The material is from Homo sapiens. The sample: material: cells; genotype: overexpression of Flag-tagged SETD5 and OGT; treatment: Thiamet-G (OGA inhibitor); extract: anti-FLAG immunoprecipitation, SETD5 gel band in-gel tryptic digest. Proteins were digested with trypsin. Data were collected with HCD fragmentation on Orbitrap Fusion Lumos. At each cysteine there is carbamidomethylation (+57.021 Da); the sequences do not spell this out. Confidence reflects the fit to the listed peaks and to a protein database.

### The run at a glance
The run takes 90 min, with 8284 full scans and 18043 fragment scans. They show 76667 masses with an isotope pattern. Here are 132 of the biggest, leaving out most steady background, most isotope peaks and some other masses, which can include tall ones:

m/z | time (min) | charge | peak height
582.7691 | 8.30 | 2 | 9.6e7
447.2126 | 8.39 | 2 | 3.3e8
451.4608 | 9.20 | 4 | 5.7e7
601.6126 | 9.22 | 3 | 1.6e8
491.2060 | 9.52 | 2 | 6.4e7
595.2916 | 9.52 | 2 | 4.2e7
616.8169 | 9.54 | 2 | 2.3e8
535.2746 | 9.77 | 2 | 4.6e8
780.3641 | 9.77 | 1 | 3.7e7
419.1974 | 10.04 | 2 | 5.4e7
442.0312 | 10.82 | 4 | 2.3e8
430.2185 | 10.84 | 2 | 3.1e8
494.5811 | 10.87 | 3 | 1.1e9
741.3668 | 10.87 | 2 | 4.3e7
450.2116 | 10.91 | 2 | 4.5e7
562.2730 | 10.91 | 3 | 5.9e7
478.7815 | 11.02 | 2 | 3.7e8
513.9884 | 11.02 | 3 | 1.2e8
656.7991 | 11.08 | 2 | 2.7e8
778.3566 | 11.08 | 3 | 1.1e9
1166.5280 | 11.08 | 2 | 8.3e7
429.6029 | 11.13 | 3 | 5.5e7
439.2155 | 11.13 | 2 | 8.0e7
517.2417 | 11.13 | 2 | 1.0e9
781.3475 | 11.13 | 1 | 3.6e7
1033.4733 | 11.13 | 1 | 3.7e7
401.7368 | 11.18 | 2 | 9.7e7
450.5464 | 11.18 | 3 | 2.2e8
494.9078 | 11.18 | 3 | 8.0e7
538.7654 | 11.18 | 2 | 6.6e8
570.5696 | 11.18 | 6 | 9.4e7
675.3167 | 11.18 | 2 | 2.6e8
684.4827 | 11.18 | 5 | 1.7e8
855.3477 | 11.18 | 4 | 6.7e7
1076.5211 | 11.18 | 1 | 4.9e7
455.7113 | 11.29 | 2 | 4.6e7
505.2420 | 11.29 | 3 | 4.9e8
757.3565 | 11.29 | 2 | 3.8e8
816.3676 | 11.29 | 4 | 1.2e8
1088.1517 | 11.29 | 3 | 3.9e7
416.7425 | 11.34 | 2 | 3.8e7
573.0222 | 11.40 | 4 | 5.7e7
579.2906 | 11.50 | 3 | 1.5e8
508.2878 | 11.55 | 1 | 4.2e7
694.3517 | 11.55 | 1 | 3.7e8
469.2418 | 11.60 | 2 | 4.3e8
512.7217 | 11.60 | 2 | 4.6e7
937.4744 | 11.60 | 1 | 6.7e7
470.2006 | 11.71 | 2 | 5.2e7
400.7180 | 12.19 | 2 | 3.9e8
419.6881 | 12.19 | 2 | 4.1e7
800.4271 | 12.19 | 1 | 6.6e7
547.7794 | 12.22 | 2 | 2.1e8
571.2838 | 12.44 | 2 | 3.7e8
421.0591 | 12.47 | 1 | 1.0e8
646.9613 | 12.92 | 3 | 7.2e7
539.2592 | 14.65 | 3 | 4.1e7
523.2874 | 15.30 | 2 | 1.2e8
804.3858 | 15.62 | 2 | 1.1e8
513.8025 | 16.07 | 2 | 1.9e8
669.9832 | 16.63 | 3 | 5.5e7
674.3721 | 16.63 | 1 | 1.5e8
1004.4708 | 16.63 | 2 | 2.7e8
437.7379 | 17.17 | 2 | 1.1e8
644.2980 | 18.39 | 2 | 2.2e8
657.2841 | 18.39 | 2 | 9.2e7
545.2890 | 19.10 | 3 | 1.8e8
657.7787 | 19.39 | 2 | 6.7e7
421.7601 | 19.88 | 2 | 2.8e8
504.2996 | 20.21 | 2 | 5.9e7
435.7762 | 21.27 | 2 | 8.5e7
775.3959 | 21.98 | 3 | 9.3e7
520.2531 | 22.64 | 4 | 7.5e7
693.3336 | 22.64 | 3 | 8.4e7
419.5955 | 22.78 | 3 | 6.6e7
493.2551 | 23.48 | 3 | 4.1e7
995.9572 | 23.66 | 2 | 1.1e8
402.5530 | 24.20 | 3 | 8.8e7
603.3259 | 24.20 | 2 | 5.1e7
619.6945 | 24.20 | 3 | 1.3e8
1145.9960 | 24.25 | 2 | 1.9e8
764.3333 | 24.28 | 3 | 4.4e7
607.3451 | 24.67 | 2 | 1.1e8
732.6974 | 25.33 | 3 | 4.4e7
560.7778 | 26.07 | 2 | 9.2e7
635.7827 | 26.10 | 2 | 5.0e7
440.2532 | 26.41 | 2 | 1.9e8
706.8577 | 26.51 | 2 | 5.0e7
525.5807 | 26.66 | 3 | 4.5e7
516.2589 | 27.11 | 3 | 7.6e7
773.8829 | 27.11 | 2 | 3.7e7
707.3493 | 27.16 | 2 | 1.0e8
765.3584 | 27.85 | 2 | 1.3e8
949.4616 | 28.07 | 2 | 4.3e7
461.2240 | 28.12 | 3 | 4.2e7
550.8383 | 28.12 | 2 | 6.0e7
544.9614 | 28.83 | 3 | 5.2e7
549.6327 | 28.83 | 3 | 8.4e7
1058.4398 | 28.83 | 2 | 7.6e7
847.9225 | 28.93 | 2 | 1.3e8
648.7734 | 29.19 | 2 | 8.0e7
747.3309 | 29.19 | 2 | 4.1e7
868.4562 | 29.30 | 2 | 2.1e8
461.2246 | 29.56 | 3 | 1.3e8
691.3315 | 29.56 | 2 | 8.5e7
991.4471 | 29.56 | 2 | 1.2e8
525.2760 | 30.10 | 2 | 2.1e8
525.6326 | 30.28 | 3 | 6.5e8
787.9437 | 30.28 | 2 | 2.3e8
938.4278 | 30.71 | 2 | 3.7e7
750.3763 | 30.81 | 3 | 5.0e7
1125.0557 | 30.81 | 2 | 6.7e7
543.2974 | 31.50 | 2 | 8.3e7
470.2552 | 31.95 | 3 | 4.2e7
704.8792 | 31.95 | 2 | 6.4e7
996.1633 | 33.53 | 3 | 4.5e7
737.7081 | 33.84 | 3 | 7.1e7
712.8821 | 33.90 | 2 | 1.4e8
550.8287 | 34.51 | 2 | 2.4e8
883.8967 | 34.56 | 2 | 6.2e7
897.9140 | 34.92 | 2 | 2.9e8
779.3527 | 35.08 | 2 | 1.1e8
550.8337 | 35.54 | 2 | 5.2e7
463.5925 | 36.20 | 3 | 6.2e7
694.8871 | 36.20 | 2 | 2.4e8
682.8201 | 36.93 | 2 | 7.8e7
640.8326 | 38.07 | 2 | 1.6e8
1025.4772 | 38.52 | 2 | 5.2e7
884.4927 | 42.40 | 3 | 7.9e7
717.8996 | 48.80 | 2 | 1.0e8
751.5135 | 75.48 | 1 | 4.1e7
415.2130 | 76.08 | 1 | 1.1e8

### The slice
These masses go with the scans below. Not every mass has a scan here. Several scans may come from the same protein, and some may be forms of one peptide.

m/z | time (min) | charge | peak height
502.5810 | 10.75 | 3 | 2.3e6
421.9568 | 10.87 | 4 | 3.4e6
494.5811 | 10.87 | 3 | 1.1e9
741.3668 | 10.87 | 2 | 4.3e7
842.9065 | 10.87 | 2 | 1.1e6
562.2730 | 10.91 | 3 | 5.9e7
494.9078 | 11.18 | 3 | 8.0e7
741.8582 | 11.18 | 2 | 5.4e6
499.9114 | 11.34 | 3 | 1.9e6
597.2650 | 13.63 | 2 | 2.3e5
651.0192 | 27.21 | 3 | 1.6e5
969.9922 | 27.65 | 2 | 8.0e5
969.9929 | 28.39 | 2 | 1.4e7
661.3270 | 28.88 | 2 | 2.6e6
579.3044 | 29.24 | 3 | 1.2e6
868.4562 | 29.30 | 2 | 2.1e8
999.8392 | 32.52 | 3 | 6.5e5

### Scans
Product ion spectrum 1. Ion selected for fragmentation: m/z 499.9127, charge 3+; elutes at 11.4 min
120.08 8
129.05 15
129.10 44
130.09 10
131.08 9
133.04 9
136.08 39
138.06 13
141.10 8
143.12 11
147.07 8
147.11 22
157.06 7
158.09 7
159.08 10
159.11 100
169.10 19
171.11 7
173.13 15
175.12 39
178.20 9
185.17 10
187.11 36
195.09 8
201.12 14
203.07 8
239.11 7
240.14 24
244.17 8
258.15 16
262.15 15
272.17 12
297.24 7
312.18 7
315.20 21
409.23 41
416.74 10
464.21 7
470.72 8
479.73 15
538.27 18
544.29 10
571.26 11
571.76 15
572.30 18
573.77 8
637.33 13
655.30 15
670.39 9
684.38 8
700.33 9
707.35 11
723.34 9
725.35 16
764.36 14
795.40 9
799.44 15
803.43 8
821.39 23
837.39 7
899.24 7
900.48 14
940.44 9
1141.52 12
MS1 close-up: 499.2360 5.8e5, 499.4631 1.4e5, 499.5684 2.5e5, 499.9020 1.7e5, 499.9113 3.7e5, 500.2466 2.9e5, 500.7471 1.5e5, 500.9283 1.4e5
Plausible peptides:
1. VSAVSNSQH(+15.99)YPHR, highly likely, 90%
Protein: Histone-lysine N-methyltransferase SETD5 (SETD5, Q9C0A6)
Matched peaks: 175.12 [y1+], 312.18 [y2+], 409.23 [y3+], 572.30 [y4+], 725.35 [y5+], 940.44 [y7+], 470.72 [y7++], 1141.52 [y9+], 571.26 [y9++], 187.11 [b2+], 258.15 [b3+], 158.09 [y1-NH3+], 169.10 [b2-H2O+], 240.14 [b3-H2O+], 159.11 [a2+], 131.08 [internal-SA-CO], 143.12 [internal-AV-CO], 159.08 [internal-SA], 171.11 [internal-AV], 136.08 [Imm-Y], 571.76 [y9++ isotope]

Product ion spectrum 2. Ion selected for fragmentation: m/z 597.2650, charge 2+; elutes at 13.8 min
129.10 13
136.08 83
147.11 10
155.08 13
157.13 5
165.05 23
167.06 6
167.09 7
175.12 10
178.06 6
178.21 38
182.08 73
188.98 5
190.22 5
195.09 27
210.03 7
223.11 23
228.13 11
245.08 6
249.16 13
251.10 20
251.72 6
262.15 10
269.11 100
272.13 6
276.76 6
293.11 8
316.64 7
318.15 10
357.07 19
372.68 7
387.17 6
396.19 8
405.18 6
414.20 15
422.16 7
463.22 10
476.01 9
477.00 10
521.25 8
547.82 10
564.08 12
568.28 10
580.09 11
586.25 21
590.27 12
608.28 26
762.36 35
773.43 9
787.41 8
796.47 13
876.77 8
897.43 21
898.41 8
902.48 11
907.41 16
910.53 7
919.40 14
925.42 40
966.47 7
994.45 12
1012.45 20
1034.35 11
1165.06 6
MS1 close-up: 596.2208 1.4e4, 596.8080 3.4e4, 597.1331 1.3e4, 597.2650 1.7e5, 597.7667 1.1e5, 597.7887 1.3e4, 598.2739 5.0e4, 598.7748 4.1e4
Plausible peptides:
1. GHPTQSPGYSY, almost certain, 99%
Protein: Histone-lysine N-methyltransferase SETD5 (SETD5, Q9C0A6)
Matched peaks: 182.08 [y1+], 269.11 [y2+], 586.25 [y5+], 195.09 [b2+], 521.25 [b5+], 608.28 [b6+], 762.36 [b8+], 925.42 [b9+], 463.22 [b9++], 1012.45 [b10+], 251.10 [y2-H2O+], 590.27 [b6-H2O+], 372.68 [b8-H2O++], 907.41 [b9-H2O+], 994.45 [b10-H2O+], 167.09 [a2+], 897.43 [a9+], 155.08 [internal-PG], 318.15 [internal-PGY], 405.18 [internal-SPGY], 414.20 [internal-PTQS], 568.28 [internal-PTQSPG], 136.08 [Imm-Y]

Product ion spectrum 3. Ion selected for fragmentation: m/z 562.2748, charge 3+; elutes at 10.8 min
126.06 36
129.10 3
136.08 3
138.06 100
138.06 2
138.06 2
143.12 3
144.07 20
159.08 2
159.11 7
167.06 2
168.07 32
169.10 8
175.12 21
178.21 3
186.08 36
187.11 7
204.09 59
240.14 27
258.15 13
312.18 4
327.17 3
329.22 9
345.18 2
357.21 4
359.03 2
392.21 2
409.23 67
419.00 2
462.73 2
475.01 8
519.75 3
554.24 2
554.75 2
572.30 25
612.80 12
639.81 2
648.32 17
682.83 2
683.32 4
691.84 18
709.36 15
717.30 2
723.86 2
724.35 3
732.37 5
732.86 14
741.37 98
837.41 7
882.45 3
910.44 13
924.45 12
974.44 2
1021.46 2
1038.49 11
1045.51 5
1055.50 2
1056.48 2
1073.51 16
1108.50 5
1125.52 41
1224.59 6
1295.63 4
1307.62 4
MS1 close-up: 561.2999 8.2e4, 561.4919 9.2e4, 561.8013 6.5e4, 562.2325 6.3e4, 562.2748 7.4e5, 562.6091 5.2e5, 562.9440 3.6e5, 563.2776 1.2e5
Plausible peptides:
1. VSAVSNSQHYPHR with O-linked sugar of composition HexNAc1 (+203.079 Da) (unlocalised), highly likely, 90%
Protein: Histone-lysine N-methyltransferase SETD5 (SETD5, Q9C0A6)
Matched peaks: 175.12 [y1+], 312.18 [y2+], 409.23 [y3+], 572.30 [y4+], 709.36 [y5+], 837.41 [y6+], 924.45 [y7+], 462.73 [y7++], 1038.49 [y8+], 519.75 [y8++], 1125.52 [y9+], 1224.59 [y10+], 612.80 [y10++], 1295.63 [y11+], 648.32 [y11++], 691.84 [y12++], 187.11 [b2+], 258.15 [b3+], 357.21 [b4+], 910.44 [b9+], 1073.51 [b10+], 1307.62 [b12+], 392.21 [y3-NH3+], 1021.46 [y8-NH3+], 1108.50 [y9-NH3+], 554.75 [y9-NH3++], 639.81 [y11-NH3++], 682.83 [y12-H2O++], 683.32 [y12-NH3++], 169.10 [b2-H2O+], 240.14 [b3-H2O+], 1055.50 [b10-H2O+], 1056.48 [b10-NH3+], 159.11 [a2+], 329.22 [a4+], 882.45 [a9+], 1045.51 [a10+], 138.06 [HexNAc fragment oxonium], 144.07 [HexNAc fragment oxonium], 168.07 [HexNAc-2H2O oxonium], 186.08 [HexNAc-H2O oxonium], 204.09 [HexNAc oxonium], 741.37 [Y0++], 159.08 [internal-SA], 345.18 [internal-SAVS], 136.08 [Imm-Y]

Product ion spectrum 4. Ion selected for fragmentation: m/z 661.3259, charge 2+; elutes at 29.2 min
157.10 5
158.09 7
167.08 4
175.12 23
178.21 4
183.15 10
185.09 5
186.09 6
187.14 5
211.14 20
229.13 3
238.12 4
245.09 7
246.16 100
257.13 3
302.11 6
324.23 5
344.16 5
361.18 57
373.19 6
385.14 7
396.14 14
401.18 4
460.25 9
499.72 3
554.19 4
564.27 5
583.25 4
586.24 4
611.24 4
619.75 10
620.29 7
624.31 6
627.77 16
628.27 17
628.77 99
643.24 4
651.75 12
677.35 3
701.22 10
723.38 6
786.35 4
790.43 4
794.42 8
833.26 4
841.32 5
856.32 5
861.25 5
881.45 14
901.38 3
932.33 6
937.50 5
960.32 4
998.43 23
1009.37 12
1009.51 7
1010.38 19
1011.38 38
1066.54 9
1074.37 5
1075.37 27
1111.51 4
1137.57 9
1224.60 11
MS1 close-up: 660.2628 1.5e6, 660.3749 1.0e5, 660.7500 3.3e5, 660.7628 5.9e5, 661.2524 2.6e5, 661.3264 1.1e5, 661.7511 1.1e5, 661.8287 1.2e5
Plausible peptides:
1. PSAGQSAVYQASR, almost certain, 99%
Protein: Histone-lysine N-methyltransferase SETD5 (SETD5, Q9C0A6)
Matched peaks: 175.12 [y1+], 624.31 [y5+], 723.38 [y6+], 794.42 [y7+], 881.45 [y8+], 1009.51 [y9+], 1066.54 [y10+], 1137.57 [y11+], 1224.60 [y12+], 185.09 [b2+], 158.09 [y1-NH3+], 167.08 [b2-H2O+], 238.12 [b3-H2O+], 157.10 [a2+]

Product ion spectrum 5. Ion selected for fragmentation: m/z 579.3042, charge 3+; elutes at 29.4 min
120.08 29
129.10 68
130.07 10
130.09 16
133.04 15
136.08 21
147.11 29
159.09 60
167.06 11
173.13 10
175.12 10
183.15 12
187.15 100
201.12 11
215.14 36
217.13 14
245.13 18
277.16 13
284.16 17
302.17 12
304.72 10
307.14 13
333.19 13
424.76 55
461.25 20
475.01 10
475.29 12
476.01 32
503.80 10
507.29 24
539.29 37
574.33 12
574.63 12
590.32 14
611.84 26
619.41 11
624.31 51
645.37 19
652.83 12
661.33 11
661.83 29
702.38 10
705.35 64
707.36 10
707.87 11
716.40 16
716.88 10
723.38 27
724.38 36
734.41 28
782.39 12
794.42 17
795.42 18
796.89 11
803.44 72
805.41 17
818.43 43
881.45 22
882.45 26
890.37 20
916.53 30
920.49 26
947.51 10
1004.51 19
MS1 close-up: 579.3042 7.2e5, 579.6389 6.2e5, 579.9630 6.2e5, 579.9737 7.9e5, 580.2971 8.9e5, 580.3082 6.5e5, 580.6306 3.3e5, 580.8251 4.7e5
Against scan 4, this peptide measures about 414.25 Da heavier. Recurring here: that scan's y1+, y5+, y6+, y7+ and y8+.
Plausible peptides:
1. TISLPSAGQSAVYQASR, almost certain, 99%
Protein: Histone-lysine N-methyltransferase SETD5 (SETD5, Q9C0A6)
Matched peaks: 175.12 [y1+], 333.19 [y3+], 461.25 [y4+], 624.31 [y5+], 723.38 [y6+], 794.42 [y7+], 881.45 [y8+], 661.33 [y13++], 215.14 [b2+], 302.17 [b3+], 284.16 [b3-H2O+], 187.15 [a2+], 136.08 [Imm-Y]

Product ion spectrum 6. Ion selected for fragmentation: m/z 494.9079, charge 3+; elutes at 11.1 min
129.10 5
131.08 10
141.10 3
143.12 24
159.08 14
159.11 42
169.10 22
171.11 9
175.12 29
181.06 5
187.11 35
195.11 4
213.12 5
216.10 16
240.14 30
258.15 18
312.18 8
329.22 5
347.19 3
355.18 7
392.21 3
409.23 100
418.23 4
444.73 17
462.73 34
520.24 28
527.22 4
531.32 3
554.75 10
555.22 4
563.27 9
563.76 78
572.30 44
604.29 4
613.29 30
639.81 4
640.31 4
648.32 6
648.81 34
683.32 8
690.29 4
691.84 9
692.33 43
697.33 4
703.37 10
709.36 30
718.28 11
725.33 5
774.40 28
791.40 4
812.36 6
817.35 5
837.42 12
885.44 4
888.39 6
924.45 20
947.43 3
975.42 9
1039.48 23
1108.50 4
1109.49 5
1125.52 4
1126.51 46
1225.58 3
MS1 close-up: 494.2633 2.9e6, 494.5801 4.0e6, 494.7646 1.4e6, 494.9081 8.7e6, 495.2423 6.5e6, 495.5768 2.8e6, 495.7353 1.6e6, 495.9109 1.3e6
Against scan 1, the neutral mass is about 15.01 Da lighter. Shared peaks include scan 1's b2+, b3+, y1+, y2+, y3+ and y4+. Moved by the same mass, divided by the ion's charge: that scan's y9+ to 1126.51, y9++ to 563.76.
Plausible peptides:
1. VSAVSN(+0.98)SQHYPHR, almost certain, 99%
Protein: Histone-lysine N-methyltransferase SETD5 (SETD5, Q9C0A6)
Matched peaks: 175.12 [y1+], 312.18 [y2+], 409.23 [y3+], 572.30 [y4+], 709.36 [y5+], 355.18 [y5++], 837.42 [y6+], 924.45 [y7+], 462.73 [y7++], 1039.48 [y8+], 520.24 [y8++], 1126.51 [y9+], 563.76 [y9++], 1225.58 [y10+], 613.29 [y10++], 648.81 [y11++], 692.33 [y12++], 187.11 [b2+], 258.15 [b3+], 392.21 [y3-NH3+], 1108.50 [y9-H2O+], 1109.49 [y9-NH3+], 554.75 [y9-H2O++], 604.29 [y10-H2O++], 639.81 [y11-H2O++], 683.32 [y12-H2O++], 169.10 [b2-H2O+], 240.14 [b3-H2O+], 159.11 [a2+], 131.08 [internal-SA-CO], 143.12 [internal-AV-CO], 159.08 [internal-SA], 171.11 [internal-AV], 216.10 [internal-SQ], 640.31 [y11-H2O++ isotope]

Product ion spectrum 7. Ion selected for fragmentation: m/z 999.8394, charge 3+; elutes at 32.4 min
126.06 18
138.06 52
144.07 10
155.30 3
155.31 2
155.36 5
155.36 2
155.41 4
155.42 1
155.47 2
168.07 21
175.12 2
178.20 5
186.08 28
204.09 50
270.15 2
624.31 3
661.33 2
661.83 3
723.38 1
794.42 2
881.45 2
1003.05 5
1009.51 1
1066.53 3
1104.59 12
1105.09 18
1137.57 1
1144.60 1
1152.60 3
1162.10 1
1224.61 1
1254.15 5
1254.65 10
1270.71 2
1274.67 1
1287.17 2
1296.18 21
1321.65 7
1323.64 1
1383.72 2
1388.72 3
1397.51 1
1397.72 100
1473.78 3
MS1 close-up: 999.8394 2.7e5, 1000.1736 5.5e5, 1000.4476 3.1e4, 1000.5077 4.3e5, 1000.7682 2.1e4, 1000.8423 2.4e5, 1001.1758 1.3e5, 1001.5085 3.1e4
Plausible peptides:
1. SSLPSDLRTISLPSAGQSAVYQASR + O-linked sugar of composition HexNAc2 (+406.159 Da) (site open), highly likely, 90%
Protein: Histone-lysine N-methyltransferase SETD5 (SETD5, Q9C0A6)
Matched peaks: 175.12 [y1+], 624.31 [y5+], 723.38 [y6+], 794.42 [y7+], 881.45 [y8+], 1009.51 [y9+], 1066.53 [y10+], 1137.57 [y11+], 1224.61 [y12+], 1321.65 [y13+], 661.33 [y13++], 1003.05 [y19++], 1152.60 [y22++], 1270.71 [b12+], 270.15 [b3-H2O+], 138.06 [HexNAc fragment oxonium], 144.07 [HexNAc fragment oxonium], 168.07 [HexNAc-2H2O oxonium], 186.08 [HexNAc-H2O oxonium], 204.09 [HexNAc oxonium], 1296.18 [Y0++], 1397.72 [Y1++], 661.83 [y13++ isotope]

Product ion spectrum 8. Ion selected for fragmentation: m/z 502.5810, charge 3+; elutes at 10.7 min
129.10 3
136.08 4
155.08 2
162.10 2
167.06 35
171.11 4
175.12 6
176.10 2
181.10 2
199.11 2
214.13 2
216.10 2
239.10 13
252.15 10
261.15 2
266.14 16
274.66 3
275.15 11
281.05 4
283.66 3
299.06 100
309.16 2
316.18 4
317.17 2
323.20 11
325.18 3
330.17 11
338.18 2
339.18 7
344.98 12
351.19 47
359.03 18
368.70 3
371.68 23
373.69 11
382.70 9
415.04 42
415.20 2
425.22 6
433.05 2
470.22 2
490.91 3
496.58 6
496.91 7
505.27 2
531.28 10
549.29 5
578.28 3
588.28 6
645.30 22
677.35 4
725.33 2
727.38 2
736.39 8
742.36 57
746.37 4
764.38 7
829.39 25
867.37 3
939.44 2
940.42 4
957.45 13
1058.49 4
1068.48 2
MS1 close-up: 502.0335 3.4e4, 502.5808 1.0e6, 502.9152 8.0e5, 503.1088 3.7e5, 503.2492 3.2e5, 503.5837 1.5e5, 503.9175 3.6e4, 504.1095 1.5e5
Plausible peptides:
1. RGHPTQSPGYSYR, almost certain, 99%
Protein: Histone-lysine N-methyltransferase SETD5 (SETD5, Q9C0A6)
Matched peaks: 175.12 [y1+], 338.18 [y2+], 425.22 [y3+], 588.28 [y4+], 645.30 [y5+], 742.36 [y6+], 371.68 [y6++], 829.39 [y7+], 415.20 [y7++], 957.45 [y8+], 1058.49 [y9+], 578.28 [y10++], 214.13 [b2+], 351.19 [b3+], 176.10 [b3++], 549.29 [b5+], 275.15 [b5++], 677.35 [b6+], 339.18 [b6++], 764.38 [b7+], 382.70 [b7++], 725.33 [y6-NH3+], 939.44 [y8-H2O+], 940.42 [y8-NH3+], 470.22 [y8-H2O++], 531.28 [b5-H2O+], 266.14 [b5-H2O++], 330.17 [b6-H2O++], 746.37 [b7-H2O+], 373.69 [b7-H2O++], 323.20 [a3+], 736.39 [a7+], 496.58 [parent-H2O+++], 496.91 [parent-NH3+++], 155.08 [internal-PG], 171.11 [internal-PT-CO], 181.10 [internal-PT-H2O], 199.11 [internal-PT], 216.10 [internal-QS], 136.08 [Imm-Y]

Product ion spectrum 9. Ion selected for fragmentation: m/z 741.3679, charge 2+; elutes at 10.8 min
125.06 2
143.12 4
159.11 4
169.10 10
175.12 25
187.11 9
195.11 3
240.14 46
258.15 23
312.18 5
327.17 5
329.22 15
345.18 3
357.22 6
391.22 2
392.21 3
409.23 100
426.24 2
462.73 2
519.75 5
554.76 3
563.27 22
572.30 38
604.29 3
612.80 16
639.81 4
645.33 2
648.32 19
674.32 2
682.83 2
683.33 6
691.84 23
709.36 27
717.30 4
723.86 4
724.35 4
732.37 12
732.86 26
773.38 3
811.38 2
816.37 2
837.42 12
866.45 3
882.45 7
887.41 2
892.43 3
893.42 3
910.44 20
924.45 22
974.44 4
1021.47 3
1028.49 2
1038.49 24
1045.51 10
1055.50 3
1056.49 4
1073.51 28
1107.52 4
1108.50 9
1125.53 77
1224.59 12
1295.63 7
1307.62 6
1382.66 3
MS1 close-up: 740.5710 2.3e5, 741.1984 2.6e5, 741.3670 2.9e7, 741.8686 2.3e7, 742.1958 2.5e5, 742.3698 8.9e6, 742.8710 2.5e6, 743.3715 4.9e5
Against scan 6, this peptide measures about 0.98 Da lighter. The peaks in common include scan 6's y1+, y2+, y3+, y4+, y5+, y6+, y7+ and y7++. Moved by the same mass, divided by the ion's charge: scan 6's y8+ to 1038.49, y8++ to 519.75, y9+ to 1125.53, y9++ to 563.27, y10+ to 1224.59.
Plausible peptides:
1. VSAVSNSQHYPHR, almost certain, 99%
Protein: Histone-lysine N-methyltransferase SETD5 (SETD5, Q9C0A6)
Matched peaks: 175.12 [y1+], 312.18 [y2+], 409.23 [y3+], 572.30 [y4+], 709.36 [y5+], 837.42 [y6+], 924.45 [y7+], 462.73 [y7++], 1038.49 [y8+], 519.75 [y8++], 1125.53 [y9+], 563.27 [y9++], 1224.59 [y10+], 612.80 [y10++], 1295.63 [y11+], 648.32 [y11++], 1382.66 [y12+], 691.84 [y12++], 187.11 [b2+], 258.15 [b3+], 357.22 [b4+], 645.33 [b7+], 773.38 [b8+], 910.44 [b9+], 1073.51 [b10+], 1307.62 [b12+], 391.22 [y3-H2O+], 392.21 [y3-NH3+], 1021.47 [y8-NH3+], 1107.52 [y9-H2O+], 1108.50 [y9-NH3+], 554.76 [y9-NH3++], 604.29 [y10-NH3++], 639.81 [y11-NH3++], 682.83 [y12-H2O++], 683.33 [y12-NH3++], 169.10 [b2-H2O+], 240.14 [b3-H2O+], 426.24 [b5-H2O+], 892.43 [b9-H2O+], 893.42 [b9-NH3+], 1055.50 [b10-H2O+], 1056.49 [b10-NH3+], 159.11 [a2+], 329.22 [a4+], 882.45 [a9+], 1045.51 [a10+], 732.37 [parent-H2O++], 732.86 [parent-NH3++], 345.18 [internal-SAVS]

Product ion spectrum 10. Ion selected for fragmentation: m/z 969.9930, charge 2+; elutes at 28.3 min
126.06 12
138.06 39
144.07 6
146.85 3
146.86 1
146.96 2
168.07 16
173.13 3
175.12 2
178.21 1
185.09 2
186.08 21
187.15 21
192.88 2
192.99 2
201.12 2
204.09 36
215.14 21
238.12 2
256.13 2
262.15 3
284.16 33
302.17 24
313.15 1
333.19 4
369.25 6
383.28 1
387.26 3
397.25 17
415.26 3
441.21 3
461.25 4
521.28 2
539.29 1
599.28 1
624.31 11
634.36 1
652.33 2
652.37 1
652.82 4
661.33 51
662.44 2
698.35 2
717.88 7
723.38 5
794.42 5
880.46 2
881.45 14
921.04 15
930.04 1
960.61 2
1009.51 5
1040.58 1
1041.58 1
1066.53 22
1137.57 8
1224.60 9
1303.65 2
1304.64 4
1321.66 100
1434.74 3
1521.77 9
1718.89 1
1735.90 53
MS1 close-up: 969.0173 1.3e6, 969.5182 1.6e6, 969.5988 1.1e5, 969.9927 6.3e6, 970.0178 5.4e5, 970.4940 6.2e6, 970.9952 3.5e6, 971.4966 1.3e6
Plausible peptides:
1. TISLPSAGQSAVYQASR, carrying O-linked sugar of composition HexNAc1 (+203.079 Da) at an undetermined site, highly likely, 90%
Protein: Histone-lysine N-methyltransferase SETD5 (SETD5, Q9C0A6)
Matched peaks: 175.12 [y1+], 262.15 [y2+], 333.19 [y3+], 461.25 [y4+], 624.31 [y5+], 723.38 [y6+], 794.42 [y7+], 881.45 [y8+], 1009.51 [y9+], 1066.53 [y10+], 1137.57 [y11+], 1224.60 [y12+], 1321.66 [y13+], 661.33 [y13++], 1434.74 [y14+], 717.88 [y14++], 1521.77 [y15+], 215.14 [b2+], 302.17 [b3+], 415.26 [b4+], 1303.65 [y13-H2O+], 1304.64 [y13-NH3+], 652.33 [y13-H2O++], 652.82 [y13-NH3++], 284.16 [b3-H2O+], 397.25 [b4-H2O+], 652.37 [b7-H2O+], 187.15 [a2+], 387.26 [a4+], 138.06 [HexNAc fragment oxonium], 144.07 [HexNAc fragment oxonium], 168.07 [HexNAc-2H2O oxonium], 186.08 [HexNAc-H2O oxonium], 204.09 [HexNAc oxonium], 1735.90 [Y0+], 173.13 [internal-IS-CO], 185.09 [internal-PS], 201.12 [internal-IS], 238.12 [internal-PSA-H2O], 256.13 [internal-PSA], 313.15 [internal-PSAG], 441.21 [internal-PSAGQ]

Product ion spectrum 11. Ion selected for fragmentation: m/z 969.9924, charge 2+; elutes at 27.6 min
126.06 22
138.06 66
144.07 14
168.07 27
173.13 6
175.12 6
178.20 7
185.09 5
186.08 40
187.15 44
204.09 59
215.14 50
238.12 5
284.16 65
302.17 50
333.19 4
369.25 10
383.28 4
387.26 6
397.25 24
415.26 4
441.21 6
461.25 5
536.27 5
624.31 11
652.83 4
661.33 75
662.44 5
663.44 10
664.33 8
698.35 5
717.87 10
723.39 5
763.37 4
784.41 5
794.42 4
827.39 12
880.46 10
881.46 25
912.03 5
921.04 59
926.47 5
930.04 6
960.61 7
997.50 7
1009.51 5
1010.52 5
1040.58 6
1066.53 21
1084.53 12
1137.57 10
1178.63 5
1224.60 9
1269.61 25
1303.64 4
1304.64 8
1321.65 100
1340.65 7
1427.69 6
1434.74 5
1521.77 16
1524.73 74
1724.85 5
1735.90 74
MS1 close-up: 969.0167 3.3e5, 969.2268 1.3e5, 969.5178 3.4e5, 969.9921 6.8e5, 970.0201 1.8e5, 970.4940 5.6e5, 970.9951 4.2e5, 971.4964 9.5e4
Plausible peptides:
1. TISLPSAGQSAVYQASR + O-linked sugar of composition HexNAc1 (+203.079 Da) (site open), highly likely, 90%
Protein: Histone-lysine N-methyltransferase SETD5 (SETD5, Q9C0A6)
Matched peaks: 175.12 [y1+], 333.19 [y3+], 461.25 [y4+], 624.31 [y5+], 723.39 [y6+], 794.42 [y7+], 881.46 [y8+], 1009.51 [y9+], 1066.53 [y10+], 1137.57 [y11+], 1224.60 [y12+], 1321.65 [y13+], 661.33 [y13++], 1434.74 [y14+], 717.87 [y14++], 1521.77 [y15+], 215.14 [b2+], 302.17 [b3+], 415.26 [b4+], 1303.64 [y13-H2O+], 1304.64 [y13-NH3+], 284.16 [b3-H2O+], 397.25 [b4-H2O+], 187.15 [a2+], 387.26 [a4+], 138.06 [HexNAc fragment oxonium], 144.07 [HexNAc fragment oxonium], 168.07 [HexNAc-2H2O oxonium], 186.08 [HexNAc-H2O oxonium], 204.09 [HexNAc oxonium], 1735.90 [Y0+], 185.09 [internal-PS], 441.21 [internal-PSAGQ], 1010.52 [y9+ isotope]

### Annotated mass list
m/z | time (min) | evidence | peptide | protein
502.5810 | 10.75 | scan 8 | RGHPTQSPGYSYR | SETD5
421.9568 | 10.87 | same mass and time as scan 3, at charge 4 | VSAVSNSQHYPHR and O-linked sugar of composition HexNAc1 (+203.079 Da), position not fixed by the fragments | SETD5
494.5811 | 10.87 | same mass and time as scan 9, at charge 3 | VSAVSNSQHYPHR | SETD5
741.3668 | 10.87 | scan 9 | VSAVSNSQHYPHR | SETD5
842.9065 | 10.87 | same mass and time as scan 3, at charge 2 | VSAVSNSQHYPHR with O-linked sugar of composition HexNAc1 (+203.079 Da) (unlocalised) | SETD5
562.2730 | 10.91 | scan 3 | VSAVSNSQHYPHR with O-linked sugar of composition HexNAc1 (+203.079 Da); the site is not settled | SETD5
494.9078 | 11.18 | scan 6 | VSAVSN(+0.98)SQHYPHR | SETD5
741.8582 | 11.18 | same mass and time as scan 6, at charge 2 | VSAVSN(+0.98)SQHYPHR | SETD5
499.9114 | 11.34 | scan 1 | VSAVSNSQH(+15.99)YPHR | SETD5
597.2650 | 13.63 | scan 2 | GHPTQSPGYSY | SETD5
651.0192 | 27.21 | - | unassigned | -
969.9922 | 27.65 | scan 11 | TISLPSAGQSAVYQASR with O-linked sugar of composition HexNAc1 (+203.079 Da) (unlocalised) | SETD5
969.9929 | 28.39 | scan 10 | TISLPSAGQSAVYQASR + O-linked sugar of composition HexNAc1 (+203.079 Da) (site open) | SETD5
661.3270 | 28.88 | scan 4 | PSAGQSAVYQASR | SETD5
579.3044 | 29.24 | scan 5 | TISLPSAGQSAVYQASR | SETD5
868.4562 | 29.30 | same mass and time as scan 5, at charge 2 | TISLPSAGQSAVYQASR | SETD5
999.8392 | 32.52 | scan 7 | SSLPSDLRTISLPSAGQSAVYQASR with O-linked sugar of composition HexNAc2 (+406.159 Da); the site is not settled | SETD5

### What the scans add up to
- Scans 1, 2, 3, 4, 5, 6, 7, 8, 9, 10 and 11: 6 peptides of Histone-lysine N-methyltransferase SETD5 (SETD5, Q9C0A6). These scans cover residues 1263-1275 and 1380-1417 of its 1442 residues.